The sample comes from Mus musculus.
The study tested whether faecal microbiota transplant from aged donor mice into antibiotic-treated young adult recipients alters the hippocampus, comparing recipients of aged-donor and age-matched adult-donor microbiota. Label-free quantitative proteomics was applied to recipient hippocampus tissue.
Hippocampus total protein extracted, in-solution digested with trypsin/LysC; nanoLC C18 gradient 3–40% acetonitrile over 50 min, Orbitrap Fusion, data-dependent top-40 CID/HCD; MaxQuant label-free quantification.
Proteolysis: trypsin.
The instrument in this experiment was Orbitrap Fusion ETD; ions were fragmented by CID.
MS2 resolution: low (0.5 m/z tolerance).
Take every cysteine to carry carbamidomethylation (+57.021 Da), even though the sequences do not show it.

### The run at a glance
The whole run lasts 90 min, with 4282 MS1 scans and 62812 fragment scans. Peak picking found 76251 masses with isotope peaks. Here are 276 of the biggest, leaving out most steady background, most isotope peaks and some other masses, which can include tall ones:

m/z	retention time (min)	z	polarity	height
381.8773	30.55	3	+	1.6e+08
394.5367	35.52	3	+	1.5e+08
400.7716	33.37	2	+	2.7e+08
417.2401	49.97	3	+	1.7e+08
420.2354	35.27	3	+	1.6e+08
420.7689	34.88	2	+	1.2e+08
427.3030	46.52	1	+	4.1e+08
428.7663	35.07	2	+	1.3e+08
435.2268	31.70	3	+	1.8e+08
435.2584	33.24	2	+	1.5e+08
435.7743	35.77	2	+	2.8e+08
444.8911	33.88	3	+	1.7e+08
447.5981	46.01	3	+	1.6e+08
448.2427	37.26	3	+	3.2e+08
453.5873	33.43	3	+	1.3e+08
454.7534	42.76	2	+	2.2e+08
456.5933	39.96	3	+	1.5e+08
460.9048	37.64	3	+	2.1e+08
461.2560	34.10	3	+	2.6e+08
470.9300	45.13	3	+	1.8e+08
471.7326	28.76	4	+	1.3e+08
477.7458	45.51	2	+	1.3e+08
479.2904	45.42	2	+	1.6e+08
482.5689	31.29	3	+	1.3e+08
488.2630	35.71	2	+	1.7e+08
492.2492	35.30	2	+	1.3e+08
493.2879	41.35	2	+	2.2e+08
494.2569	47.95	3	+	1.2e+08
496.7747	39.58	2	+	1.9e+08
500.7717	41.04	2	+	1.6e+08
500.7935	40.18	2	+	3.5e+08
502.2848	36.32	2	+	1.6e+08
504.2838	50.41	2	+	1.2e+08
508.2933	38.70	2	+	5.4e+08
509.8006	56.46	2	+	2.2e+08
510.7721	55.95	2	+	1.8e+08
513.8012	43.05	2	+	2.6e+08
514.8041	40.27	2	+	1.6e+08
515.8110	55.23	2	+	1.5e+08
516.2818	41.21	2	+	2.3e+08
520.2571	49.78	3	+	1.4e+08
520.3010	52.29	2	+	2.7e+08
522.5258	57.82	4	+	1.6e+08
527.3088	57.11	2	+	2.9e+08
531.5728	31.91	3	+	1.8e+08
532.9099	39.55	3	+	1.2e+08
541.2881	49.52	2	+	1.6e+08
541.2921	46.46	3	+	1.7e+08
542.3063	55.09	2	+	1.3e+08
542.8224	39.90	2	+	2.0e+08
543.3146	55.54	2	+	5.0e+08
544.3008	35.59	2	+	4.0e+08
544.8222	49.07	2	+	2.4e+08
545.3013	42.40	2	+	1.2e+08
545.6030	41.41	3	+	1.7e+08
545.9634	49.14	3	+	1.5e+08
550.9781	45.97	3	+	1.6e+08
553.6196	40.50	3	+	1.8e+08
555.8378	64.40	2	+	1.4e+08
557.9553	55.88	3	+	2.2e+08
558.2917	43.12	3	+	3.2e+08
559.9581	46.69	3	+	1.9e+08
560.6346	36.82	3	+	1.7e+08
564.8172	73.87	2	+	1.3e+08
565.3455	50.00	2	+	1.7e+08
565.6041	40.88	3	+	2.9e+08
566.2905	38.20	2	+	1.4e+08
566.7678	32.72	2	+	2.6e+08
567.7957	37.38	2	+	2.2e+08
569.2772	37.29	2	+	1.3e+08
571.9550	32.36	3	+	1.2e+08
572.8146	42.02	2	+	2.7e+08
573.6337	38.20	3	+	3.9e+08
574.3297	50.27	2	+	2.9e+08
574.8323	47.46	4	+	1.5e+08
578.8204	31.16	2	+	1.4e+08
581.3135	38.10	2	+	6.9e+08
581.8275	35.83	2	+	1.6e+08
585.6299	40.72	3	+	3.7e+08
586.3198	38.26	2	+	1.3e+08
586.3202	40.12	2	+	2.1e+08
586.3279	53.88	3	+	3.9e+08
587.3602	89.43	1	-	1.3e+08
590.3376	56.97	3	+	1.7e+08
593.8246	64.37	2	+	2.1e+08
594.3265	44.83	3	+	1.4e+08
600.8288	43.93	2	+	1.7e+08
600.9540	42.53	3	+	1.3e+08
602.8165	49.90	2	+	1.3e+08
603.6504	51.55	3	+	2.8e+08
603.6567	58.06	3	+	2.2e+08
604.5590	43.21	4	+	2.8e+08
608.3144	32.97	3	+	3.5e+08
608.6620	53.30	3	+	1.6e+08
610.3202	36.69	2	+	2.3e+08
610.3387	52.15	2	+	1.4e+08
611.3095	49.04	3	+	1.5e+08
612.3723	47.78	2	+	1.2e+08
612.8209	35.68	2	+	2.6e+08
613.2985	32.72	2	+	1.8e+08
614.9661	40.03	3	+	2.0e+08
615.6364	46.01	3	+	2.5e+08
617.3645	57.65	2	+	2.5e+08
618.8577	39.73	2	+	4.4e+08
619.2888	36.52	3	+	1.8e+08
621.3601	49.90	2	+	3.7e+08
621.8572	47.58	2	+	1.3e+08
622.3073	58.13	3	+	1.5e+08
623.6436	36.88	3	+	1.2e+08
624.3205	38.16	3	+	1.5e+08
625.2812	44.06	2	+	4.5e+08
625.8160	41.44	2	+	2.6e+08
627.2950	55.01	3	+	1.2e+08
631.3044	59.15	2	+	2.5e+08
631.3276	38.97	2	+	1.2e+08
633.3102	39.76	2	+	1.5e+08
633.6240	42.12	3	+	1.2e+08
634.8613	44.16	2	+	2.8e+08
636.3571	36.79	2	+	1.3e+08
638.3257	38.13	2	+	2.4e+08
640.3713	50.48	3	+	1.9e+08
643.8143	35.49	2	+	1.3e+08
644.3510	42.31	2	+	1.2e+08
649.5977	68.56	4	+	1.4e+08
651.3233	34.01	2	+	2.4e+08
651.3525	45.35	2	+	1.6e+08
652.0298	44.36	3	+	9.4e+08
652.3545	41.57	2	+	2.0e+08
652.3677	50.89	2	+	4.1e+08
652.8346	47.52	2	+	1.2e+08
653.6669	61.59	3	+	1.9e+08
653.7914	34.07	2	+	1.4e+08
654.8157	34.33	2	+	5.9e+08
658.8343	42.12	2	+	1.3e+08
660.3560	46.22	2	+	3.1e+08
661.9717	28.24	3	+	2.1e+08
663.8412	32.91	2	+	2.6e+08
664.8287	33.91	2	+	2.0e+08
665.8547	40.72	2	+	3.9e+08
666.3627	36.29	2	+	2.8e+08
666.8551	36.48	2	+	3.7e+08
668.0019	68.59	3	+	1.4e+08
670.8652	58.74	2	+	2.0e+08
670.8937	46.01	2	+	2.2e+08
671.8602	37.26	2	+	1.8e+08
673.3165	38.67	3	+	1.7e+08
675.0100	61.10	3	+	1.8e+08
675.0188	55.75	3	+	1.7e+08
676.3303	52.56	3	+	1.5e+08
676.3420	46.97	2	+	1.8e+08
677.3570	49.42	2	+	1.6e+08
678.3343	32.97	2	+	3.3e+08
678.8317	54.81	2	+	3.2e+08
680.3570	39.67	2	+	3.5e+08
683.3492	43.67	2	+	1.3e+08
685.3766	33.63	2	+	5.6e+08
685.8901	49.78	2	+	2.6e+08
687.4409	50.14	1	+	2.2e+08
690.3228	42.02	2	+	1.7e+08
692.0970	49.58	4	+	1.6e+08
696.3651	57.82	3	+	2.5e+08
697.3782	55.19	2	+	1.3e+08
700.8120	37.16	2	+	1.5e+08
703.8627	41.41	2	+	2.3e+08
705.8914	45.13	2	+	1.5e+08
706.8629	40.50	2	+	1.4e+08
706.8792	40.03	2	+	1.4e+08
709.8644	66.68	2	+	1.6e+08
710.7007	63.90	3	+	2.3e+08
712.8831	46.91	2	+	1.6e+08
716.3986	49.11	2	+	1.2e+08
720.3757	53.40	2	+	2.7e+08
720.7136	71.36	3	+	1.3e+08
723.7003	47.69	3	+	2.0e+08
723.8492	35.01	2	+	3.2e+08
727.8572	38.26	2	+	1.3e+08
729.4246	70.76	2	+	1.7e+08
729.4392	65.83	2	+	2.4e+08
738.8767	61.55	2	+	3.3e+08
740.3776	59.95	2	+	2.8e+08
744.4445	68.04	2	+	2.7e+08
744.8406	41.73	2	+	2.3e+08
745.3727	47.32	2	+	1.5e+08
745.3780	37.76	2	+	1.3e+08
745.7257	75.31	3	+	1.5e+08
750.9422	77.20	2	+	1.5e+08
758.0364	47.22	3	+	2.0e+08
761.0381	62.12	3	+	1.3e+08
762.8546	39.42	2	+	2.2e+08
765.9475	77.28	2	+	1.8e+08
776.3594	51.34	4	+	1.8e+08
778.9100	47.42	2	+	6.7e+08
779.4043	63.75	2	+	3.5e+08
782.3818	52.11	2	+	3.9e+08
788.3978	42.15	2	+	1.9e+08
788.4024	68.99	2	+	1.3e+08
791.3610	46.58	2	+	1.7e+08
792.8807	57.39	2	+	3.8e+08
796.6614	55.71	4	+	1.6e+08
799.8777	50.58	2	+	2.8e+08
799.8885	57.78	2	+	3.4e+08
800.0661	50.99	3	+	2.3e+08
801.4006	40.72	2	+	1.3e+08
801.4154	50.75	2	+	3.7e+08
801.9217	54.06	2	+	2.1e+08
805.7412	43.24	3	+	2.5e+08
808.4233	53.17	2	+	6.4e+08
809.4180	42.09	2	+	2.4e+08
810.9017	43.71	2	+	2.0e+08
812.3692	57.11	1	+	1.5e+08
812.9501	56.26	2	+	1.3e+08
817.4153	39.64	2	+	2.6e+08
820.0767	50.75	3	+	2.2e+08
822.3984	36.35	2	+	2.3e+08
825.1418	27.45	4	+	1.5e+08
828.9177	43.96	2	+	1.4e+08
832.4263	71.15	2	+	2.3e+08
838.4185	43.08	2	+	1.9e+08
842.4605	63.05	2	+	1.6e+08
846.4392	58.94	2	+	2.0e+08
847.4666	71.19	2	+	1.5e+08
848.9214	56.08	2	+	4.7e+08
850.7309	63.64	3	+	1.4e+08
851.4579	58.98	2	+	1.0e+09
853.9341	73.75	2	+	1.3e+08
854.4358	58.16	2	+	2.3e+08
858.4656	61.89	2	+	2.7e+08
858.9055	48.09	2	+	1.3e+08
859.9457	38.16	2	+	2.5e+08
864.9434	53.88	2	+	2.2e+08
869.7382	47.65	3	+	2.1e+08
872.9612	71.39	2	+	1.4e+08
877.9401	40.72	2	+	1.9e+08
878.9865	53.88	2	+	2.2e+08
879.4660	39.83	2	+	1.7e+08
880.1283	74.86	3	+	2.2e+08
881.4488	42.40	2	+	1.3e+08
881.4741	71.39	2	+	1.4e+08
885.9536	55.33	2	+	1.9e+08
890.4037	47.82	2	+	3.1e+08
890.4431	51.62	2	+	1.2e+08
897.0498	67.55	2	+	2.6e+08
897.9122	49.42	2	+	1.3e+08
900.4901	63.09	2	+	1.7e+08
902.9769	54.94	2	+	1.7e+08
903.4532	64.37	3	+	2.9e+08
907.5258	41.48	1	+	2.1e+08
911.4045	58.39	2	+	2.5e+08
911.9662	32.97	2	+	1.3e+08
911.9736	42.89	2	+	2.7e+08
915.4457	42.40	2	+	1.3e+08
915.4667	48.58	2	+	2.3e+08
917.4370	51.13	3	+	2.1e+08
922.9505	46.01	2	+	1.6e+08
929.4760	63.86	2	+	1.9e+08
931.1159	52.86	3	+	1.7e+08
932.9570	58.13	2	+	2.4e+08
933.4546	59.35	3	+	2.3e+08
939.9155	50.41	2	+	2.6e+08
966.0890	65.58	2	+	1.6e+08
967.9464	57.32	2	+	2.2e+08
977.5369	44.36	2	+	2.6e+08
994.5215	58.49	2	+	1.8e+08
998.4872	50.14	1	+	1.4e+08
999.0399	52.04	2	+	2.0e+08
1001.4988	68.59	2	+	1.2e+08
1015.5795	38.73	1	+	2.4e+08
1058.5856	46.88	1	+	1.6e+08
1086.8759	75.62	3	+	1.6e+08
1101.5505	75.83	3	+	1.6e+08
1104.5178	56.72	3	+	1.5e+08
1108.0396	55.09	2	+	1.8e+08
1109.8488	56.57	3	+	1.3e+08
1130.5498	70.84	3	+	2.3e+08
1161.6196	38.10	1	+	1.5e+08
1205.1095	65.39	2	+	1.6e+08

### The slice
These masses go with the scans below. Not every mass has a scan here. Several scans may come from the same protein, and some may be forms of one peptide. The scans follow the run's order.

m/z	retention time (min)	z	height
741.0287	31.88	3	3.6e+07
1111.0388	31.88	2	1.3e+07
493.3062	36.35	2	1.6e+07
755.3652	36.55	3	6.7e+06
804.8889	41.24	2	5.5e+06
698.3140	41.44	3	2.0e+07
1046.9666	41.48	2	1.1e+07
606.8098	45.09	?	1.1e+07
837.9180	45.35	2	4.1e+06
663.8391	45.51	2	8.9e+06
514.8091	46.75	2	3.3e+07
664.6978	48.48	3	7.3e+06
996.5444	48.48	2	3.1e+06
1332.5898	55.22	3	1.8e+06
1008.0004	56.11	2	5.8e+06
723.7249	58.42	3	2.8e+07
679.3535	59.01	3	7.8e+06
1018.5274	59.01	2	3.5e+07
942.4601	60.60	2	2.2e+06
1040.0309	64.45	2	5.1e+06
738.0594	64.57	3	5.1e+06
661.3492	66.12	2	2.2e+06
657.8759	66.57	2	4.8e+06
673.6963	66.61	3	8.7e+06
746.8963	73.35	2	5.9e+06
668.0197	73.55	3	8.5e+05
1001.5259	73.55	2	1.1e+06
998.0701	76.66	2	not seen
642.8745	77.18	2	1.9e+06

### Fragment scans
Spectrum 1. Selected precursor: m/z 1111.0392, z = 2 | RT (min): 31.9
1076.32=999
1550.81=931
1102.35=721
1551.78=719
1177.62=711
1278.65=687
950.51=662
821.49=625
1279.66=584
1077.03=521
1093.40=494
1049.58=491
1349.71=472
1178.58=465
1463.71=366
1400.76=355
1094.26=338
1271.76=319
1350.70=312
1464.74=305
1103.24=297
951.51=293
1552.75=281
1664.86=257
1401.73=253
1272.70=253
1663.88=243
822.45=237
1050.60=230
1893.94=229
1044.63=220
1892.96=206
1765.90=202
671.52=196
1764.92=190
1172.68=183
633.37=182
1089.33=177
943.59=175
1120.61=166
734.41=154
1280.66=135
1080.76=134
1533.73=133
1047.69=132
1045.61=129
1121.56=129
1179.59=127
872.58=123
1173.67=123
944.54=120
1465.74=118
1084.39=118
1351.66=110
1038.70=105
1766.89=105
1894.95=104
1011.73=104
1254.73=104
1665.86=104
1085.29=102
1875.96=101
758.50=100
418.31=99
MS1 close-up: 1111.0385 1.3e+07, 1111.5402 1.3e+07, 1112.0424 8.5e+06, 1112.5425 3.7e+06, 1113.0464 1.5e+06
Peak identities: [(418.31, "y4"), (633.37, "y6"), (734.41, "y7"), (821.49, "y8"), (950.51, "y9"), (1049.58, "y10"), (1120.61, "y11"), (1177.62, "y12"), (1278.65, "y13"), (1349.71, "y14"), (1463.71, "y15"), (1550.81, "y16"), (1663.88, "y17"), (1764.92, "y18"), (1892.96, "y20"), (1011.73, "y21 2+"), (671.52, "b7"), (758.50, "b8"), (872.58, "b9"), (943.59, "b10"), (1044.63, "b11"), (1172.68, "b13"), (1271.76, "b14"), (1400.76, "b15"), (1533.73, "y16-NH3"), (1875.96, "y20-NH3"), (1254.73, "b14-NH3"), (1102.35, "prec-H2O 2+"), (822.45, "y8 13C"), (944.54, "b10 13C"), (951.51, "y9 13C"), (1045.61, "b11 13C"), (1050.60, "y10 13C"), (1121.56, "y11 13C"), (1173.67, "b13 13C"), (1178.58, "y12 13C"), (1272.70, "b14 13C"), (1279.66, "y13 13C"), (1350.70, "y14 13C"), (1401.73, "b15 13C"), (1464.74, "y15 13C"), (1551.78, "y16 13C"), (1664.86, "y17 13C"), (1765.90, "y18 13C"), (1893.94, "y20 13C")]
Sequence: KAEGATLSNATGAVESTSQAGDR
Estimated confidence: almost certain
Protein: Protein kinase C and casein kinase substrate in neurons protein 1 (Pacsin1, Q61644)

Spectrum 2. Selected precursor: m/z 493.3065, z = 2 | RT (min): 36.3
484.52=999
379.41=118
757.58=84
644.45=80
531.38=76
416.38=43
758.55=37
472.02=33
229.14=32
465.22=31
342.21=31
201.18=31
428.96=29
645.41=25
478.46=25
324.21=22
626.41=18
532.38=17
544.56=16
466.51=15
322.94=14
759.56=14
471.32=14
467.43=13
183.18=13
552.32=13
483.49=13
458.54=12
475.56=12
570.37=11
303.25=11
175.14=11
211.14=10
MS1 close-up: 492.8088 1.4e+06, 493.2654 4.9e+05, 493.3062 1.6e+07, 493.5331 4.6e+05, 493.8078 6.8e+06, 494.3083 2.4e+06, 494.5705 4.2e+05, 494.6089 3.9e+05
Peak identities: [(175.14, "y1"), (303.25, "y2"), (416.38, "y3"), (531.38, "y4"), (644.45, "y5"), (757.58, "y6"), (379.41, "y6 2+"), (428.96, "y7 2+"), (229.14, "b2"), (342.21, "b3"), (570.37, "b5"), (324.21, "b3-H2O"), (201.18, "a2"), (484.52, "prec-H2O 2+"), (532.38, "y4 13C"), (645.41, "y5 13C"), (758.55, "y6 13C")]
Sequence: EVLLDIKR
Estimated confidence: almost certain
Protein: Protein kinase C and casein kinase substrate in neurons protein 1 (Pacsin1, Q61644)

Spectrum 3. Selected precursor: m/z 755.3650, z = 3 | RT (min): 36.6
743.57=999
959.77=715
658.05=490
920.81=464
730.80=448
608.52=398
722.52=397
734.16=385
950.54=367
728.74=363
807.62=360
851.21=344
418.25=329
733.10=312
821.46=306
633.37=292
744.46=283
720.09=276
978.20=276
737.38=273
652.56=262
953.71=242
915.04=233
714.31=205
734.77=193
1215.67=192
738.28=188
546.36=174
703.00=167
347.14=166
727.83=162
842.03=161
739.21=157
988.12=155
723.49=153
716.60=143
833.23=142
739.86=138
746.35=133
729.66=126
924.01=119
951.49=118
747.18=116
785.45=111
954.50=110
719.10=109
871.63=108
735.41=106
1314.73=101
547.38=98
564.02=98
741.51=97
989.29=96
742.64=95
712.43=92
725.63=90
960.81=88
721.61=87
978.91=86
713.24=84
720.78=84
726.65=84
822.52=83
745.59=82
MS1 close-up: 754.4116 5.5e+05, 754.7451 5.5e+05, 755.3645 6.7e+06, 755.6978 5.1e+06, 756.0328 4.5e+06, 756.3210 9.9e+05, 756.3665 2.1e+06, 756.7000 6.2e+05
Peak identities: [(347.14, "y3"), (418.25, "y4"), (546.36, "y5"), (633.37, "y6"), (734.16, "y7"), (821.46, "y8"), (950.54, "y9"), (714.31, "b7"), (1215.67, "b13"), (608.52, "b13 2+"), (1314.73, "b14"), (658.05, "b14 2+"), (722.52, "b15 2+"), (924.01, "b19 2+"), (959.77, "b20 2+"), (988.12, "b21 2+"), (564.02, "b12-H2O 2+"), (807.62, "b17-H2O 2+"), (851.21, "b18-H2O 2+"), (915.04, "b19-H2O 2+"), (822.52, "y8 13C"), (951.49, "y9 13C")]
Sequence: [+43.0058]-KAEGATLSNATGAVESTSQAGDR
Estimated confidence: about even
Protein: Protein kinase C and casein kinase substrate in neurons protein 1 (Pacsin1, Q61644), if the peptide is right

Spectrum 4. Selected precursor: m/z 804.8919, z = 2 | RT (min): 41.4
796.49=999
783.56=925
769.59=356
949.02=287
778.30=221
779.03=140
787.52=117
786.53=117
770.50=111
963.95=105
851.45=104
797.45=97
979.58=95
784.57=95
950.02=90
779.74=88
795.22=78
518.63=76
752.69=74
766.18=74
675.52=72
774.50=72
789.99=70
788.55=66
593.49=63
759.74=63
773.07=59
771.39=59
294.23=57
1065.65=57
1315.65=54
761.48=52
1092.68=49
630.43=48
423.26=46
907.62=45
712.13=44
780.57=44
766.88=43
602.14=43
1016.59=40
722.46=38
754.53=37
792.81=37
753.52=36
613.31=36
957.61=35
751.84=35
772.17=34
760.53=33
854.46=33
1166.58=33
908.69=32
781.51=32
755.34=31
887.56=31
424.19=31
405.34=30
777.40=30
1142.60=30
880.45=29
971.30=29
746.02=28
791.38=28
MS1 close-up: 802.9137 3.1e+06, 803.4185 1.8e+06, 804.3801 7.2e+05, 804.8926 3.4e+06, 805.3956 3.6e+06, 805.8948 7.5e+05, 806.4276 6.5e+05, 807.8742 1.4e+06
Peak identities: [(294.23, "y2"), (423.26, "y3"), (593.49, "y5"), (722.46, "y6"), (851.45, "y7"), (979.58, "y8"), (1092.68, "y9"), (675.52, "y11 2+"), (630.43, "b5"), (887.56, "b7"), (1016.59, "b8"), (1315.65, "b11"), (405.34, "y3-H2O"), (613.31, "b5-NH3")]
Sequence: [+43.0058]-SEEQLKEEGIEFK
Estimated confidence: more likely than not
Protein: Dihydrolipoyl dehydrogenase, mitochondrial (Dld, O08749), if the peptide is right

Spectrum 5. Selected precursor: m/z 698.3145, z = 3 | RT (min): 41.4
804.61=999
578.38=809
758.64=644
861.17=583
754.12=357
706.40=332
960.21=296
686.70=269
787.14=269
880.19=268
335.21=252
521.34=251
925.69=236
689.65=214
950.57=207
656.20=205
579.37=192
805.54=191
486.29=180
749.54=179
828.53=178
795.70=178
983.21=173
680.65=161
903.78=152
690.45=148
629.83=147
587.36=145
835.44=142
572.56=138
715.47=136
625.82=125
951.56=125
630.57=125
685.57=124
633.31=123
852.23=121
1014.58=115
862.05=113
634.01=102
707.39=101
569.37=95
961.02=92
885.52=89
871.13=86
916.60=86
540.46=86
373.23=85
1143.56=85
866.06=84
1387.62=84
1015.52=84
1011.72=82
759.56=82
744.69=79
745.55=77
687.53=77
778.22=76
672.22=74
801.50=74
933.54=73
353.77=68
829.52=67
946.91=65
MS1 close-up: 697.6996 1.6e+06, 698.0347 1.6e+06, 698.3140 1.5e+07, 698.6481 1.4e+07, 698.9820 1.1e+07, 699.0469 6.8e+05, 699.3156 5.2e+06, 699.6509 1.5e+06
Peak identities: [(335.21, "y2"), (521.34, "y3"), (578.38, "y4"), (706.40, "y5"), (353.77, "y5 2+"), (835.44, "y6"), (950.57, "y7"), (540.46, "y8 2+"), (633.31, "y10 2+"), (754.12, "y12 2+"), (804.61, "y13 2+"), (861.17, "y14 2+"), (925.69, "y15 2+"), (983.21, "y16 2+"), (1011.72, "y17 2+"), (373.23, "b4"), (486.29, "b5"), (587.36, "b6"), (715.47, "b7"), (828.53, "b8"), (885.52, "b9"), (1014.58, "b10"), (1143.56, "b11"), (572.56, "b11 2+"), (629.83, "b12 2+"), (1387.62, "b13"), (758.64, "b14 2+"), (787.14, "b15 2+"), (880.19, "b16 2+"), (960.21, "b17 2+"), (933.54, "y7-NH3"), (916.60, "y15-H2O 2+"), (569.37, "b6-H2O"), (685.57, "b13-H2O 2+"), (749.54, "b14-H2O 2+"), (871.13, "b16-H2O 2+"), (579.37, "y4 13C"), (707.39, "y5 13C"), (829.52, "b8 13C"), (951.56, "y7 13C"), (1015.52, "b10 13C")]
Sequence: AGDELTKLGEEDEQGWCR
Estimated confidence: almost certain
Protein: Protein kinase C and casein kinase substrate in neurons protein 1 (Pacsin1, Q61644)

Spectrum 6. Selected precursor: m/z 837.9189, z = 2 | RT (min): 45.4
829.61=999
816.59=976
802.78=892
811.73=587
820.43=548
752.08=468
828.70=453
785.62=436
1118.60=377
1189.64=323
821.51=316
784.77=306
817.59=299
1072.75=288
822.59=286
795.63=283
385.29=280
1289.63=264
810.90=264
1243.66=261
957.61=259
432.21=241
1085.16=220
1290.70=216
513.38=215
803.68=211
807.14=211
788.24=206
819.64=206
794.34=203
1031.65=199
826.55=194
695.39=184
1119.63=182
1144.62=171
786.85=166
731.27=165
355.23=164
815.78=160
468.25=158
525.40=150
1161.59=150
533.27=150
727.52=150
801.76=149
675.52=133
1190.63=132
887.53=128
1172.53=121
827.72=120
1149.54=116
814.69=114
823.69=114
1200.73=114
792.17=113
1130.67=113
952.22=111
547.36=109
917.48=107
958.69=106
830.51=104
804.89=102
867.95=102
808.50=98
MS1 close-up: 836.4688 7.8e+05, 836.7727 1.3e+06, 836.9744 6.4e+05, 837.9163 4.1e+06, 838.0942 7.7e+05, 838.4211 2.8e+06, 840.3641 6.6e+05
Peak identities: [(432.21, "y4"), (547.36, "y5"), (675.52, "y6"), (917.48, "y8"), (1031.65, "y9"), (1118.60, "y10"), (1189.64, "y11"), (695.39, "y13 2+"), (752.08, "y14 2+"), (887.53, "b8"), (1243.66, "b11"), (355.23, "b3-H2O"), (468.25, "b4-H2O"), (828.70, "prec-H2O 2+"), (1119.63, "y10 13C"), (1190.63, "y11 13C")]
Sequence: [+43.0058]-ELSLASNELKDEGAR
Estimated confidence: more likely than not
Protein: Ribonuclease inhibitor (Rnh1, Q91VI7), if the peptide is right

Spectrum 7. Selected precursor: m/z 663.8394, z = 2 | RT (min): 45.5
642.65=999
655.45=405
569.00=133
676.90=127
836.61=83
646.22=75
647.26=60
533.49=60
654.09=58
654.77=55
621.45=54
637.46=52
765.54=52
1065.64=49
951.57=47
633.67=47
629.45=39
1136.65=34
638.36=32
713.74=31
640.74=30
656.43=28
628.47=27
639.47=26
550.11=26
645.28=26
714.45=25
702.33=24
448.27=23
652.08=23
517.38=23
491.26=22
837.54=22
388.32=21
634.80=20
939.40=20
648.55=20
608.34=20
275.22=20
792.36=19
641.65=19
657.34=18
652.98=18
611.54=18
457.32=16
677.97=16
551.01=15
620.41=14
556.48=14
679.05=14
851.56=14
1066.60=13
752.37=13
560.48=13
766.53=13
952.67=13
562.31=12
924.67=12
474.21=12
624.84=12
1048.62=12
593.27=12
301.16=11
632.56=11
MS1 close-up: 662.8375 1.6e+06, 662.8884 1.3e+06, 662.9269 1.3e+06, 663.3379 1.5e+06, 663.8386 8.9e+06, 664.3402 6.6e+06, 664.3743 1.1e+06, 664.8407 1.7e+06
Peak identities: [(388.32, "y3"), (1065.64, "y9"), (533.49, "y9 2+"), (1136.65, "y10"), (569.00, "y10 2+"), (765.54, "b6"), (766.53, "b6 13C"), (1066.60, "y9 13C")]
Sequence: [+43.0058]-M[+15.9949]AILYNSSLQK
Estimated confidence: highly likely
Protein: Olfactory receptor (Or51g1, Q8VH17)

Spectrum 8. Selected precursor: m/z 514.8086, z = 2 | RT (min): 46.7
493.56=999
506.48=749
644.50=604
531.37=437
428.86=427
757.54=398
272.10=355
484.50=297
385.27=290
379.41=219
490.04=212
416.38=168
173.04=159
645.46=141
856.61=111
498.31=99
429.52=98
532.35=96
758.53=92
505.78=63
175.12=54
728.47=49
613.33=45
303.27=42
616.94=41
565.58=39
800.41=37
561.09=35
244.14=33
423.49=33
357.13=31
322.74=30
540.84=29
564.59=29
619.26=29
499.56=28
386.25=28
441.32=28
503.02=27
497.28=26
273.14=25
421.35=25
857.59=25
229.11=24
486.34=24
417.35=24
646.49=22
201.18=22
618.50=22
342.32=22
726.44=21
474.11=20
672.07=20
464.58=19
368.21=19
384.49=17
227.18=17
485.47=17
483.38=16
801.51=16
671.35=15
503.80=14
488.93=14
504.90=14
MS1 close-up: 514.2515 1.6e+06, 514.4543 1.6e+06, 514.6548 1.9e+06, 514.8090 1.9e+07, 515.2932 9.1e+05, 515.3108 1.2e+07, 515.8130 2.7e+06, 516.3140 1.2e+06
Compared with scan 2, the neutral mass is about 43.00 Da heavier. Shared peaks include that scan's y1, y2, y3, y4, y5, y6, y6 2+ and y7 2+. Moved by the same mass: that scan's b2 to 272.10, b3 to 385.27, b5 to 613.33.
Peak identities: [(175.12, "y1"), (303.27, "y2"), (416.38, "y3"), (531.37, "y4"), (644.50, "y5"), (322.74, "y5 2+"), (757.54, "y6"), (379.41, "y6 2+"), (856.61, "y7"), (428.86, "y7 2+"), (173.04, "b1"), (272.10, "b2"), (385.27, "b3"), (498.31, "b4"), (613.33, "b5"), (726.44, "b6"), (244.14, "a2"), (386.25, "b3 13C"), (417.35, "y3 13C"), (532.35, "y4 13C"), (645.46, "y5 13C"), (758.53, "y6 13C"), (857.59, "y7 13C")]
Sequence: [+43.0058]-EVLLDIKR
Estimated confidence: highly likely
Protein: Protein kinase C and casein kinase substrate in neurons protein 1 (Pacsin1, Q61644)

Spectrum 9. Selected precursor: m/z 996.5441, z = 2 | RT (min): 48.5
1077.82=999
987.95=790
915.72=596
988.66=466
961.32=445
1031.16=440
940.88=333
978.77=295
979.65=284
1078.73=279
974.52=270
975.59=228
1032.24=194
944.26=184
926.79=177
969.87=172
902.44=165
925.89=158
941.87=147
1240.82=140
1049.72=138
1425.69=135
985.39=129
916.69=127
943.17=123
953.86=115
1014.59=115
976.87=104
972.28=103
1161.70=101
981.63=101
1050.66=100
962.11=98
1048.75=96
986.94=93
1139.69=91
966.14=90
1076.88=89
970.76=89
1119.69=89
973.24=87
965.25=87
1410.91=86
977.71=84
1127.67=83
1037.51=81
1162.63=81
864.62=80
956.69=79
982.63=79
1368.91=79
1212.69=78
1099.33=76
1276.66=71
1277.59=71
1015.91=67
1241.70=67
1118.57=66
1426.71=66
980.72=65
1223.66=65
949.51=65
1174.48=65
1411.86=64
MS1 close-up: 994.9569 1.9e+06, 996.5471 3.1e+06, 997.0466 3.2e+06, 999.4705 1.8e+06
Peak identities: [(1276.66, "y11"), (1014.59, "b9"), (1127.67, "b10"), (1240.82, "b11"), (1368.91, "b12"), (1223.66, "b11-NH3"), (1212.69, "a11"), (987.95, "prec-H2O 2+"), (1241.70, "b11 13C"), (1277.59, "y11 13C")]
Sequence: RLFNGQQGIIIQNFSTR
Estimated confidence: highly likely
Protein: Neuronal growth regulator 1 (Negr1, Q80Z24)

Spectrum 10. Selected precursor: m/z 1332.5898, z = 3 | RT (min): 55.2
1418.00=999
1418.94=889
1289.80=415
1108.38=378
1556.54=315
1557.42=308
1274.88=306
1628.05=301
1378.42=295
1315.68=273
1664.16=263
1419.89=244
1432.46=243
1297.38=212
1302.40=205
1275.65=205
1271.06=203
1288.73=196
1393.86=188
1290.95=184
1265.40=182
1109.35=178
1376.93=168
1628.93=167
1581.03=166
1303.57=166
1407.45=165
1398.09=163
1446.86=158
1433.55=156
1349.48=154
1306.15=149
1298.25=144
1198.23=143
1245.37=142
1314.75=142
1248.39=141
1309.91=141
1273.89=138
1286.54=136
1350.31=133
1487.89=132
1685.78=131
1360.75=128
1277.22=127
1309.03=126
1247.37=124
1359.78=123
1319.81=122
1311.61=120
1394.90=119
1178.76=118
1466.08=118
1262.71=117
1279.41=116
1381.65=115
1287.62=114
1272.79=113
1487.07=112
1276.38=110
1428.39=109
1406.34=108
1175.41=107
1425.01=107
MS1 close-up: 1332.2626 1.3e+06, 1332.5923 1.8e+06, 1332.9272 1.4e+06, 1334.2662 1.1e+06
Peak identities: [(1265.40, "y10"), (1378.42, "y11"), (1628.05, "y28 2+"), (1685.78, "y29 2+"), (1428.39, "b12"), (1274.88, "b33 3+")]
Sequence: ALYDYDGQ[+0.9840]EQDELSFKAGDELTKLGEEDEQGWCR
Estimated confidence: less likely
Lower-ranked matches: ALYDYDGQEQ[+0.9840]DELSFKAGDELTKLGEEDEQGWCR (less likely); ALYDYDGQEQDELSFKAGDELTKLGEEDEQGWCR selected as M+1 (less likely)
Protein: Protein kinase C and casein kinase substrate in neurons protein 1 (Pacsin1, Q61644), if the peptide is right

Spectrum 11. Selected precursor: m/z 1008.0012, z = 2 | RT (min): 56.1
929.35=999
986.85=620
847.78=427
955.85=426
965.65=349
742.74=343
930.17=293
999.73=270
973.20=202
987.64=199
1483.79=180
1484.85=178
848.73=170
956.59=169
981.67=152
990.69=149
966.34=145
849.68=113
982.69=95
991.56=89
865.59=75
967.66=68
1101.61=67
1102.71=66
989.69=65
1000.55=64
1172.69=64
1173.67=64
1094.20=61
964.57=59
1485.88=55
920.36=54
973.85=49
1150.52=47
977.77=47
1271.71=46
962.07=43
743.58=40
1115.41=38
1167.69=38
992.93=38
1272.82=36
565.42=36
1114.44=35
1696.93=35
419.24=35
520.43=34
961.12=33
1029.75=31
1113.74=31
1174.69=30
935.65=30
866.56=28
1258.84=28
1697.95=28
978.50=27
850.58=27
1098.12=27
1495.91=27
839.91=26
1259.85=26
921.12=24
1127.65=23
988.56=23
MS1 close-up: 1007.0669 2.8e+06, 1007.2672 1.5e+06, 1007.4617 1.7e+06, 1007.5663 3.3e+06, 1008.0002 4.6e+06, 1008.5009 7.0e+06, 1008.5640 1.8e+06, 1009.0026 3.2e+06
Peak identities: [(520.43, "y5"), (865.59, "y8"), (964.57, "y9"), (1101.61, "y10"), (1172.69, "y11"), (1271.71, "y12"), (1483.79, "y14"), (742.74, "y14 2+"), (847.78, "y16 2+"), (929.35, "y17 2+"), (419.24, "b3"), (1150.52, "b10"), (1495.91, "b13"), (866.56, "y8 13C"), (1272.82, "y12 13C"), (1484.85, "y14 13C")]
Sequence: [+43.0058]-DYPLPDVAHVTMLSASQK
Estimated confidence: more likely than not
Protein: Cytochrome c oxidase subunit 4 isoform 1, mitochondrial (Cox4i1, P19783), if the peptide is right

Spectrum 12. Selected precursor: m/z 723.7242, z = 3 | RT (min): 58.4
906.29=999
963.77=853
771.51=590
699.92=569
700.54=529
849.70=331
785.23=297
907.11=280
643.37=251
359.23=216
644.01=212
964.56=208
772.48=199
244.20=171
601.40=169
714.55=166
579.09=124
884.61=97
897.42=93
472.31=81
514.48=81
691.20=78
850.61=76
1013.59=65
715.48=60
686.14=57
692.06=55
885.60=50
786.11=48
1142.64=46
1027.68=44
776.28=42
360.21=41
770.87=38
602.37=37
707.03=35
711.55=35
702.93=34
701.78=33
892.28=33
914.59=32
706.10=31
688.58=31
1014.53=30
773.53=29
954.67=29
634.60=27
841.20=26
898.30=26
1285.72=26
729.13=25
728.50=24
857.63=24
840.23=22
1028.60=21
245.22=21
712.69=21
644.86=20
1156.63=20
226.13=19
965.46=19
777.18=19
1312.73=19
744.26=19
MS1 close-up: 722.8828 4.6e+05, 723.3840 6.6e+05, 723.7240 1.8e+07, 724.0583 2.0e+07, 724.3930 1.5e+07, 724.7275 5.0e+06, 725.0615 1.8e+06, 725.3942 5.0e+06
Peak identities: [(244.20, "y2"), (359.23, "y3"), (472.31, "y4"), (601.40, "y5"), (714.55, "y6"), (771.51, "y7"), (884.61, "y8"), (1013.59, "y9"), (1142.64, "y10"), (1312.73, "y12"), (857.63, "b7"), (914.59, "b8"), (1027.68, "b9"), (514.48, "b9 2+"), (1156.63, "b10"), (579.09, "b10 2+"), (1285.72, "b11"), (643.37, "b11 2+"), (699.92, "b12 2+"), (728.50, "b13 2+"), (785.23, "b14 2+"), (849.70, "b15 2+"), (906.29, "b16 2+"), (963.77, "b17 2+"), (954.67, "b17-H2O 2+"), (360.21, "y3 13C"), (715.48, "y6 13C"), (772.48, "y7 13C"), (885.60, "y8 13C"), (1014.53, "y9 13C"), (1028.60, "b9 13C")]
Sequence: RPFTQNLGLEELGIELDPK
Estimated confidence: almost certain
Protein: Dihydrolipoyl dehydrogenase, mitochondrial (Dld, O08749)

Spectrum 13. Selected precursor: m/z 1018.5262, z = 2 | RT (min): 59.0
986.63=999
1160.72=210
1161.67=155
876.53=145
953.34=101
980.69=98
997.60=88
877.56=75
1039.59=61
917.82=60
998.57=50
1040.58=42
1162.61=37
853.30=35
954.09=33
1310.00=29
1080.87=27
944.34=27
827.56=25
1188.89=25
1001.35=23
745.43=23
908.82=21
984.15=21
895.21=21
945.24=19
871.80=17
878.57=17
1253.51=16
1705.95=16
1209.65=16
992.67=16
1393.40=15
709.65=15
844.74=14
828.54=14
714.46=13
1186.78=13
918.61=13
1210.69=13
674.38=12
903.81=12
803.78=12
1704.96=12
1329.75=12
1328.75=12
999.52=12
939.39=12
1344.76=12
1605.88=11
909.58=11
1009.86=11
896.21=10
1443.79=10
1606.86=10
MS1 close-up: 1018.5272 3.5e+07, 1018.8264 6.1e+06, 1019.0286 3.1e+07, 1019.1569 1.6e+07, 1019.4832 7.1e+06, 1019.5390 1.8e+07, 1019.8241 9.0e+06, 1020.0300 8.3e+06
Peak identities: [(876.53, "y8"), (1039.59, "y9"), (827.56, "b8"), (997.60, "b10"), (1160.72, "b11"), (1328.75, "b13"), (1605.88, "b15"), (1704.96, "b16"), (953.34, "b18 2+"), (980.69, "b10-NH3"), (828.54, "b8 13C"), (877.56, "y8 13C"), (998.57, "b10 13C"), (1040.58, "y9 13C"), (1161.67, "b11 13C"), (1329.75, "b13 13C"), (1606.86, "b15 13C")]
Sequence: GRLDSGQLGLYPANYVEAI
Estimated confidence: almost certain
Protein: Protein kinase C and casein kinase substrate in neurons protein 1 (Pacsin1, Q61644)

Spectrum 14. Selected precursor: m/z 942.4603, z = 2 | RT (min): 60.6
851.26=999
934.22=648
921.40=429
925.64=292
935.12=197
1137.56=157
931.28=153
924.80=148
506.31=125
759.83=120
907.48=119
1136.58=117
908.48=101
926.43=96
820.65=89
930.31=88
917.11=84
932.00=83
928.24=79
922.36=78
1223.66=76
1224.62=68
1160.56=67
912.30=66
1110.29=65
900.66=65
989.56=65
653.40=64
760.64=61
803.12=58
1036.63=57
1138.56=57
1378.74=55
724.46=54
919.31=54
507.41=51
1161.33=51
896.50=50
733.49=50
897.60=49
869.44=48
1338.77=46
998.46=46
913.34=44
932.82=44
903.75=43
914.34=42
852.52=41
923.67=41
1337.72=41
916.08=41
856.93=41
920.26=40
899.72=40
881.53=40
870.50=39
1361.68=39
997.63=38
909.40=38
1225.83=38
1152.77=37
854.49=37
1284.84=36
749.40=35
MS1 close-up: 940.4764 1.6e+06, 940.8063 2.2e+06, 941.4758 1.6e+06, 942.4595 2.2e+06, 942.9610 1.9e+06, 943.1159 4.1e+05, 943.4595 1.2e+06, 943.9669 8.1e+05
Peak identities: [(506.31, "y4"), (653.40, "y5"), (724.46, "y6"), (1136.58, "y9"), (1223.66, "y10"), (1337.72, "y11"), (1160.56, "b9"), (1378.74, "b11"), (1361.68, "b11-NH3"), (507.41, "y4 13C"), (1224.62, "y10 13C")]
Sequence: [+43.0058]-KFDLNSPWEAFPAYR
Estimated confidence: less likely
Lower-ranked matches: K[+43.0058]FDLNSPWEAFPAYR (less likely)
The peaks do not settle the modification site.
Protein: NADH dehydrogenase [ubiquinone] iron-sulfur protein 3, mitochondrial (Ndufs3, Q9DCT2), if the peptide is right

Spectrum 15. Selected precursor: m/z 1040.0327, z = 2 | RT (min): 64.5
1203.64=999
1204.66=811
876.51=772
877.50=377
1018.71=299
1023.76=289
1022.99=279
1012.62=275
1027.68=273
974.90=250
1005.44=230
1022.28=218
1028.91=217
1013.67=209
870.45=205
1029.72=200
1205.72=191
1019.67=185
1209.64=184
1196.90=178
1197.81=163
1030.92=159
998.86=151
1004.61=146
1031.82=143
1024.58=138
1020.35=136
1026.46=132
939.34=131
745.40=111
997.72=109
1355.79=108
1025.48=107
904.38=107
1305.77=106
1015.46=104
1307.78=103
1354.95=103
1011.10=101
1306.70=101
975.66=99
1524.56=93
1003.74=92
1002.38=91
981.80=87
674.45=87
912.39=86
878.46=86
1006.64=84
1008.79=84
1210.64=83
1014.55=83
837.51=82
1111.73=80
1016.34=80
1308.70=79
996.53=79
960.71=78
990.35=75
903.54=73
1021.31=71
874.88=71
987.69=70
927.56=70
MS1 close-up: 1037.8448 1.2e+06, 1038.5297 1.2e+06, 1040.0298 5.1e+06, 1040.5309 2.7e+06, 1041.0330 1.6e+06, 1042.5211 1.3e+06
Peak identities: [(876.51, "y8"), (1209.64, "y11"), (990.35, "y18 2+"), (870.45, "b8"), (927.56, "b9"), (1203.64, "b11"), (877.50, "y8 13C"), (1204.66, "b11 13C"), (1210.64, "y11 13C")]
Sequence: [+43.0058]-GRLDSGQLGLYPANYVEAI
Estimated confidence: less likely
Protein: Protein kinase C and casein kinase substrate in neurons protein 1 (Pacsin1, Q61644), if the peptide is right

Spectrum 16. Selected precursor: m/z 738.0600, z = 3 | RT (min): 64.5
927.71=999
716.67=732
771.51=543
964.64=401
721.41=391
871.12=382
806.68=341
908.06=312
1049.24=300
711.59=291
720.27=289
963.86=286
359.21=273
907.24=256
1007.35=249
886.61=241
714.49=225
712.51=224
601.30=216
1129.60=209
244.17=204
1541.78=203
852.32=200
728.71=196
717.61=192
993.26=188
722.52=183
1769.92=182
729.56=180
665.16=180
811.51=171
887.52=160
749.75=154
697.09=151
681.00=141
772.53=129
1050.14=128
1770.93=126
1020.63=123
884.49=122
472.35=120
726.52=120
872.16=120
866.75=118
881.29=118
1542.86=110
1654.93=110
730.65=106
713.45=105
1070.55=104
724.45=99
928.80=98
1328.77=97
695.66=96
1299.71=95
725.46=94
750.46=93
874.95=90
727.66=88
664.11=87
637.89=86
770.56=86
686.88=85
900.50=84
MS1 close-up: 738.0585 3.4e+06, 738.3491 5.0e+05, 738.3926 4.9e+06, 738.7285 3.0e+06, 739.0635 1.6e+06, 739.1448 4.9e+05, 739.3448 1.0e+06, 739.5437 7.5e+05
Compared with scan 12, this peptide measures about 43.01 Da heavier. Recurring here: that scan's y2, y3, y4, y5, y6, y7 and y8. Moved by the same mass, divided by the ion's charge: scan 12's b7 to 900.50, b9 to 1070.55, b11 to 1328.77, b11 2+ to 665.16, b12 2+ to 721.41.
Peak identities: [(244.17, "y2"), (359.21, "y3"), (472.35, "y4"), (601.30, "y5"), (714.49, "y6"), (771.51, "y7"), (884.49, "y8"), (770.56, "y14 2+"), (1007.35, "y18 2+"), (900.50, "b7"), (1070.55, "b9"), (1328.77, "b11"), (665.16, "b11 2+"), (721.41, "b12 2+"), (806.68, "b14 2+"), (871.12, "b15 2+"), (927.71, "b16 2+"), (772.53, "y7 13C")]
Sequence: [+43.0058]-RPFTQNLGLEELGIELDPK
Estimated confidence: more likely than not
Protein: Dihydrolipoyl dehydrogenase, mitochondrial (Dld, O08749), if the peptide is right

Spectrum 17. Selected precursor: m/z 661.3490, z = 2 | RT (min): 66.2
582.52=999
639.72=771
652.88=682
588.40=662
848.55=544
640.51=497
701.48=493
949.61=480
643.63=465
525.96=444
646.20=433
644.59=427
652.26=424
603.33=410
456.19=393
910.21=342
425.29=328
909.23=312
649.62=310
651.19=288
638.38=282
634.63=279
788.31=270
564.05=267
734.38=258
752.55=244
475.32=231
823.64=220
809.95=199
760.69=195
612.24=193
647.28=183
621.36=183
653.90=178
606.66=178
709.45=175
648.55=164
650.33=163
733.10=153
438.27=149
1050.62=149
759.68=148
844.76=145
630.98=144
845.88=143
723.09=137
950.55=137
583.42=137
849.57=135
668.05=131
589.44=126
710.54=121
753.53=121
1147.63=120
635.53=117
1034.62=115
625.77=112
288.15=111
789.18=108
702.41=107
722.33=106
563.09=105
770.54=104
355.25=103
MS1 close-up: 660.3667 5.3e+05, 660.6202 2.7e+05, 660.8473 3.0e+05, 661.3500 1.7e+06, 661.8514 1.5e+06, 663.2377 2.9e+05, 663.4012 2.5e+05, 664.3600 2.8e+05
Peak identities: [(288.15, "y2"), (425.29, "y3"), (588.40, "y4"), (701.48, "y5"), (848.55, "y6"), (949.61, "y7"), (475.32, "y7 2+"), (1050.62, "y8"), (525.96, "y8 2+"), (582.52, "y9 2+"), (621.36, "b5"), (734.38, "b6"), (1034.62, "b8"), (1147.63, "b9"), (355.25, "b3-H2O"), (456.19, "b4-H2O"), (603.33, "b5-H2O"), (652.26, "prec-H2O 2+"), (589.44, "y4 13C"), (702.41, "y5 13C"), (849.57, "y6 13C"), (950.55, "y7 13C")]
Sequence: [+43.0058]-DLTTFLYHLR
Estimated confidence: highly likely
Protein: Solute carrier family 12 member 5 (Slc12a5, Q91V14)

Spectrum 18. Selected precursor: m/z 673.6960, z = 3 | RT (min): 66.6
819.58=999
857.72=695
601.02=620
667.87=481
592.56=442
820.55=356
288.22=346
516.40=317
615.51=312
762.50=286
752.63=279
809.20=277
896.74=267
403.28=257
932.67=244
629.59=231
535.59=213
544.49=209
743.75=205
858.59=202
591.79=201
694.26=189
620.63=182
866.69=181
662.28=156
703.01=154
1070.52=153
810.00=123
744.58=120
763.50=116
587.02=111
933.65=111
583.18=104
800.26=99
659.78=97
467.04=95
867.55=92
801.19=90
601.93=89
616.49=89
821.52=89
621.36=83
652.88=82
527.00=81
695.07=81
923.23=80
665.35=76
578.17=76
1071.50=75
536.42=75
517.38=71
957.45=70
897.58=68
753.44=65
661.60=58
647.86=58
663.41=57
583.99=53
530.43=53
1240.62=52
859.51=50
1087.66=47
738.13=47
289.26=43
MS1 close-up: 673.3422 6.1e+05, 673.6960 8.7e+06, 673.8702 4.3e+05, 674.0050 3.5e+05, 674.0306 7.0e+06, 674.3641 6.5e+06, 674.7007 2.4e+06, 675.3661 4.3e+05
Peak identities: [(288.22, "y2"), (403.28, "y3"), (516.40, "y4"), (615.51, "y5"), (762.50, "y6"), (819.58, "y7"), (932.67, "y8"), (467.04, "y8 2+"), (896.74, "y16 2+"), (1087.66, "b10"), (544.49, "b10 2+"), (601.02, "b11 2+"), (629.59, "b12 2+"), (703.01, "b13 2+"), (752.63, "b14 2+"), (809.20, "b15 2+"), (866.69, "b16 2+"), (923.23, "b17 2+"), (738.13, "y13-H2O 2+"), (957.45, "b9-NH3"), (1240.62, "b12-NH3"), (620.63, "b12-H2O 2+"), (857.72, "b16-H2O 2+"), (667.87, "prec-H2O 3+"), (517.38, "y4 13C"), (616.49, "y5 13C"), (763.50, "y6 13C"), (820.55, "y7 13C"), (933.65, "y8 13C")]
Sequence: QVGNKTECGLLGFVLDLR
Estimated confidence: almost certain
Protein: Plasma membrane calcium-transporting ATPase 2 (Atp2b2, Q9R0K7)

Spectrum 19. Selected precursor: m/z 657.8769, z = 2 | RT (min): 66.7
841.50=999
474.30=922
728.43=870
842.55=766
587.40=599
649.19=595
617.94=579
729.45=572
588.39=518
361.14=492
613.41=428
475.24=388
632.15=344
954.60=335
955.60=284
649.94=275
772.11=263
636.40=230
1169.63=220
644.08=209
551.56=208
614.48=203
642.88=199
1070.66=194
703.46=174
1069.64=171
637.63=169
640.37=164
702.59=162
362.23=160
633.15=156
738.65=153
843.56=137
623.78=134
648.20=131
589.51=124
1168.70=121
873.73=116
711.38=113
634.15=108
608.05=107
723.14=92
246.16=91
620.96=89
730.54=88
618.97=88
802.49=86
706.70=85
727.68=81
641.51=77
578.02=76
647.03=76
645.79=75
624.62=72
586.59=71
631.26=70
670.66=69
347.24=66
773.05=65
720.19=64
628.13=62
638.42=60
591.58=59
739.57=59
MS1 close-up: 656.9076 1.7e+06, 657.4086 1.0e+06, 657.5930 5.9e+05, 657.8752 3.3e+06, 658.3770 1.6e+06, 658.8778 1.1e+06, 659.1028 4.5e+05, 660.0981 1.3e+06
Peak identities: [(246.16, "y2"), (613.41, "y6"), (728.43, "y7"), (841.50, "y8"), (954.60, "y9"), (551.56, "y10 2+"), (608.05, "y11 2+"), (361.14, "b3"), (474.30, "b4"), (587.40, "b5"), (1069.64, "b10"), (1168.70, "b11"), (711.38, "y7-NH3"), (649.19, "prec-H2O 2+"), (362.23, "b3 13C"), (475.24, "b4 13C"), (614.48, "y6 13C")]
Sequence: [+43.0058]-GLFIIDPNGVVK
Estimated confidence: highly likely
Protein: Thioredoxin-dependent peroxide reductase, mitochondrial (Prdx3, P20108)

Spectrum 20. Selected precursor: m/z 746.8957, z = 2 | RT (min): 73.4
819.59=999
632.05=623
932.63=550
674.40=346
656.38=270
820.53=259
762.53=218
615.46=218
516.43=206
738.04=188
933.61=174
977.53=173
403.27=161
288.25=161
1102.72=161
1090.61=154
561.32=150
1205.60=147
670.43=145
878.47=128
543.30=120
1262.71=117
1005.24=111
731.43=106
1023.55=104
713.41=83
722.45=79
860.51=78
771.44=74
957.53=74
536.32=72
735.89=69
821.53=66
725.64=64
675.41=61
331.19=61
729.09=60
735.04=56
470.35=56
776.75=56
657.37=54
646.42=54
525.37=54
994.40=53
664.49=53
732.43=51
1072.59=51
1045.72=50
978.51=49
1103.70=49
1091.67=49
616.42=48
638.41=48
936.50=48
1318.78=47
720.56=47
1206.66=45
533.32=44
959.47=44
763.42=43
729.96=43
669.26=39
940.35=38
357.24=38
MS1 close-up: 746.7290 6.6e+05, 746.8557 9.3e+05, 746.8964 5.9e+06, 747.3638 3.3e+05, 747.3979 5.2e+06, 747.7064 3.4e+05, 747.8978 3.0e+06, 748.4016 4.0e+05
Relative to scan 18, the neutral mass is about 526.29 Da lighter. Shared peaks include scan 18's y2, y3, y4, y5, y6, y7 and y8. Moved by the same mass: scan 18's b10 to 561.32 (b5 here).
Peak identities: [(288.25, "y2"), (403.27, "y3"), (516.43, "y4"), (615.46, "y5"), (762.53, "y6"), (819.59, "y7"), (932.63, "y8"), (1045.72, "y9"), (1102.72, "y10"), (1262.71, "y11"), (632.05, "y11 2+"), (561.32, "b5"), (674.40, "b6"), (731.43, "b7"), (878.47, "b8"), (977.53, "b9"), (1090.61, "b10"), (1205.60, "b11"), (1318.78, "b12"), (543.30, "b5-H2O"), (656.38, "b6-H2O"), (713.41, "b7-H2O"), (860.51, "b8-H2O"), (959.47, "b9-H2O"), (1072.59, "b10-H2O"), (533.32, "a5"), (646.42, "a6"), (738.04, "prec-H2O 2+"), (616.42, "y5 13C"), (657.37, "b6-H2O 13C"), (675.41, "b6 13C"), (732.43, "b7 13C"), (763.42, "y6 13C"), (820.53, "y7 13C"), (933.61, "y8 13C"), (978.51, "b9 13C"), (1091.67, "b10 13C"), (1103.70, "y10 13C"), (1206.66, "b11 13C")]
Sequence: TECGLLGFVLDLR
Estimated confidence: almost certain
Protein: Plasma membrane calcium-transporting ATPase 2 (Atp2b2, Q9R0K7)

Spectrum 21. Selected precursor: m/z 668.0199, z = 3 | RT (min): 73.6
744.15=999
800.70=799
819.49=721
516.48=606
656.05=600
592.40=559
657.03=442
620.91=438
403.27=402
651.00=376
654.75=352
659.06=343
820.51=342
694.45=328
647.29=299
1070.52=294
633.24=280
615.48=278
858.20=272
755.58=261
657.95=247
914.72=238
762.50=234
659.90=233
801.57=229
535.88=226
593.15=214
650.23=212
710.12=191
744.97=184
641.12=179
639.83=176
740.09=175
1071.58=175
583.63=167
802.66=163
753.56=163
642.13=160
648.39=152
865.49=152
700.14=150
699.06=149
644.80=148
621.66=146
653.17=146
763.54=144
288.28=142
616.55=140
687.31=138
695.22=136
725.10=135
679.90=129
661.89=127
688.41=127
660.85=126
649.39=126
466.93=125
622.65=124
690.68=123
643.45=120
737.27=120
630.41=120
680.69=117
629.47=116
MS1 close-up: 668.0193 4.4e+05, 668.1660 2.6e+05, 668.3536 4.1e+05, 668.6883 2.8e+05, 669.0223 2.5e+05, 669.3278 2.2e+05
Relative to scan 18, this peptide measures about 17.03 Da lighter. Shared peaks include scan 18's y2, y3, y4, y5, y6, y7 and y8 2+. Moved by the same mass, divided by the ion's charge: that scan's b10 to 1070.52, b10 2+ to 535.88, b11 2+ to 592.40, b12 2+ to 620.91, b13 2+ to 694.45.
Peak identities: [(288.28, "y2"), (403.27, "y3"), (516.48, "y4"), (615.48, "y5"), (762.50, "y6"), (819.49, "y7"), (466.93, "y8 2+"), (1070.52, "b10"), (535.88, "b10 2+"), (592.40, "b11 2+"), (620.91, "b12 2+"), (694.45, "b13 2+"), (744.15, "b14 2+"), (800.70, "b15 2+"), (858.20, "b16 2+"), (914.72, "b17 2+"), (616.55, "y5 13C"), (763.54, "y6 13C"), (820.51, "y7 13C"), (1071.58, "b10 13C")]
Sequence: [-17.0265]-QVGNKTECGLLGFVLDLR
Estimated confidence: almost certain
Protein: Plasma membrane calcium-transporting ATPase 2 (Atp2b2, Q9R0K7)

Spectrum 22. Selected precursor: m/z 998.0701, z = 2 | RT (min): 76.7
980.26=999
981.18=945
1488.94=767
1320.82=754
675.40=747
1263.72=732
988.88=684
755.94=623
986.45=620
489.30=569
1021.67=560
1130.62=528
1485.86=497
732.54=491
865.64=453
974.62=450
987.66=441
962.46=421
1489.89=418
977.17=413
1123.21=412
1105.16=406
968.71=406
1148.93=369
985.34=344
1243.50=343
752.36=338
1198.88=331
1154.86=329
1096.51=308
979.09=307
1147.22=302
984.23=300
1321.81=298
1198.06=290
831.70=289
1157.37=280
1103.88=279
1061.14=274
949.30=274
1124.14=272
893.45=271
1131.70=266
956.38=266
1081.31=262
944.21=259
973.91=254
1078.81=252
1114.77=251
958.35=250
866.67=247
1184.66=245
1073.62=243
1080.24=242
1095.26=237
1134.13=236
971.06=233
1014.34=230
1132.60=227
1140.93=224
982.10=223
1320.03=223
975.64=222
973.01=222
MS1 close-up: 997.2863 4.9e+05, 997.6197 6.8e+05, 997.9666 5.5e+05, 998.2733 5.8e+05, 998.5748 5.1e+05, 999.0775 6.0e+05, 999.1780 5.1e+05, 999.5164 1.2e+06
Peak identities: [(489.30, "y3"), (675.40, "y5"), (732.54, "y6"), (974.62, "y8"), (1073.62, "y9"), (1130.62, "y10"), (752.36, "b8"), (865.64, "b9"), (1021.67, "b11"), (1263.72, "b13"), (1320.82, "b14"), (1488.94, "b16-H2O"), (988.88, "prec-H2O 2+"), (866.67, "b9 13C"), (975.64, "y8 13C"), (1131.70, "y10 13C"), (1321.81, "b14 13C"), (1489.89, "b16-H2O 13C")]
Sequence: [+43.0058]-LVVIGAGVIGVELGSVWQR
Estimated confidence: about even
Protein: Dihydrolipoyl dehydrogenase, mitochondrial (Dld, O08749), if the peptide is right

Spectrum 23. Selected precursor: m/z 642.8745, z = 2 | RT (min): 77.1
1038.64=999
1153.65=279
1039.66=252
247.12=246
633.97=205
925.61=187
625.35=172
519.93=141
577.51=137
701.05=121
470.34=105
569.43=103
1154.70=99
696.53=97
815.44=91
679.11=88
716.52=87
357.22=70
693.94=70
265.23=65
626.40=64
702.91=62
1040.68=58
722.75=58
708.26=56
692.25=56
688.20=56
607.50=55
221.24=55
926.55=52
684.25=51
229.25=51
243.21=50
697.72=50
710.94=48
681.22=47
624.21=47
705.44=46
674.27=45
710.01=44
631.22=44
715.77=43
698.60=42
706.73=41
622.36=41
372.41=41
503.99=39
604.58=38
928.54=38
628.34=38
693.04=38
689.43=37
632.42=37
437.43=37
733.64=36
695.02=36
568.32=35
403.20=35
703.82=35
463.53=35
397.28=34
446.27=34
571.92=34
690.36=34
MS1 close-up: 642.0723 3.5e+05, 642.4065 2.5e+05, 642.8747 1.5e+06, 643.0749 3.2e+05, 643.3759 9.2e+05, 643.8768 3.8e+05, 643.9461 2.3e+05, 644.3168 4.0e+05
Peak identities: [(247.12, "y2"), (716.52, "y6"), (815.44, "y7"), (928.54, "y8"), (1154.70, "y10"), (357.22, "b3"), (470.34, "b4"), (569.43, "b5"), (925.61, "b8"), (1038.64, "b9"), (1153.65, "b10"), (633.97, "prec-H2O 2+"), (926.55, "b8 13C"), (1039.66, "b9 13C")]
Sequence: [+43.0058]-SLLLVDQLIDL
Estimated confidence: highly likely
Protein: AP2-associated protein kinase 1 (Aak1, Q3UHJ0)

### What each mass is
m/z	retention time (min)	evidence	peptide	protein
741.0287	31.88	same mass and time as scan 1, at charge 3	KAEGATLSNATGAVESTSQAGDR	Pacsin1
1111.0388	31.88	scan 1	KAEGATLSNATGAVESTSQAGDR	Pacsin1
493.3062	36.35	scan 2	EVLLDIKR	Pacsin1
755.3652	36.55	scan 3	[+43.0058]-KAEGATLSNATGAVESTSQAGDR (only a guess)	Pacsin1, if the peptide is right
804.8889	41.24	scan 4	[+43.0058]-SEEQLKEEGIEFK (uncertain)	Dld, if the peptide is right
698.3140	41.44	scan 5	AGDELTKLGEEDEQGWCR	Pacsin1
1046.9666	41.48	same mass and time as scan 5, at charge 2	AGDELTKLGEEDEQGWCR	Pacsin1
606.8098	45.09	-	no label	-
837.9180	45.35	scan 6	[+43.0058]-ELSLASNELKDEGAR (uncertain)	Rnh1, if the peptide is right
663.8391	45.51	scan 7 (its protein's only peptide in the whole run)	[+43.0058]-M[+15.9949]AILYNSSLQK	Or51g1 (rests on one peptide)
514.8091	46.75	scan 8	[+43.0058]-EVLLDIKR	Pacsin1
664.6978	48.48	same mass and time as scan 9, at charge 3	RLFNGQQGIIIQNFSTR	Negr1
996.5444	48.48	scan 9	RLFNGQQGIIIQNFSTR	Negr1
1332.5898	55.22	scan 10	ALYDYDGQ[+0.9840]EQDELSFKAGDELTKLGEEDEQGWCR (only a guess)	Pacsin1, if the peptide is right
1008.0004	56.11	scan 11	[+43.0058]-DYPLPDVAHVTMLSASQK (uncertain)	Cox4i1, if the peptide is right
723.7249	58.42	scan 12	RPFTQNLGLEELGIELDPK	Dld
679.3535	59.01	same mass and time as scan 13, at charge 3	GRLDSGQLGLYPANYVEAI	Pacsin1
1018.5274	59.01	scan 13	GRLDSGQLGLYPANYVEAI	Pacsin1
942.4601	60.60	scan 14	[+43.0058]-KFDLNSPWEAFPAYR (only a guess)	Ndufs3, if the peptide is right
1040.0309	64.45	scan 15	[+43.0058]-GRLDSGQLGLYPANYVEAI (only a guess)	Pacsin1, if the peptide is right
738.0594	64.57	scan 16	[+43.0058]-RPFTQNLGLEELGIELDPK (uncertain)	Dld, if the peptide is right
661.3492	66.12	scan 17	[+43.0058]-DLTTFLYHLR	Slc12a5
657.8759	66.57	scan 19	[+43.0058]-GLFIIDPNGVVK	Prdx3
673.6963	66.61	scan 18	QVGNKTECGLLGFVLDLR	Atp2b2
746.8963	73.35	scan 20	TECGLLGFVLDLR	Atp2b2
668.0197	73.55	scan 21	[-17.0265]-QVGNKTECGLLGFVLDLR	Atp2b2
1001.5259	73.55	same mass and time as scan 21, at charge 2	[-17.0265]-QVGNKTECGLLGFVLDLR	Atp2b2
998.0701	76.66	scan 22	[+43.0058]-LVVIGAGVIGVELGSVWQR (only a guess)	Dld, if the peptide is right
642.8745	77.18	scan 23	[+43.0058]-SLLLVDQLIDL	Aak1

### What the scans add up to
- Scans 1, 2, 5, 8 and 13: 4 peptides of Protein kinase C and casein kinase substrate in neurons protein 1 (Pacsin1, Q61644). These scans cover residues 244-251, 319-341 and 405-441 of its 441 residues. Scans 3, 10 and 15 may belong here too.
- Scans 18, 20 and 21: 2 peptides of Plasma membrane calcium-transporting ATPase 2 (Atp2b2, Q9R0K7). These scans cover residues 519-536 of its 1198 residues.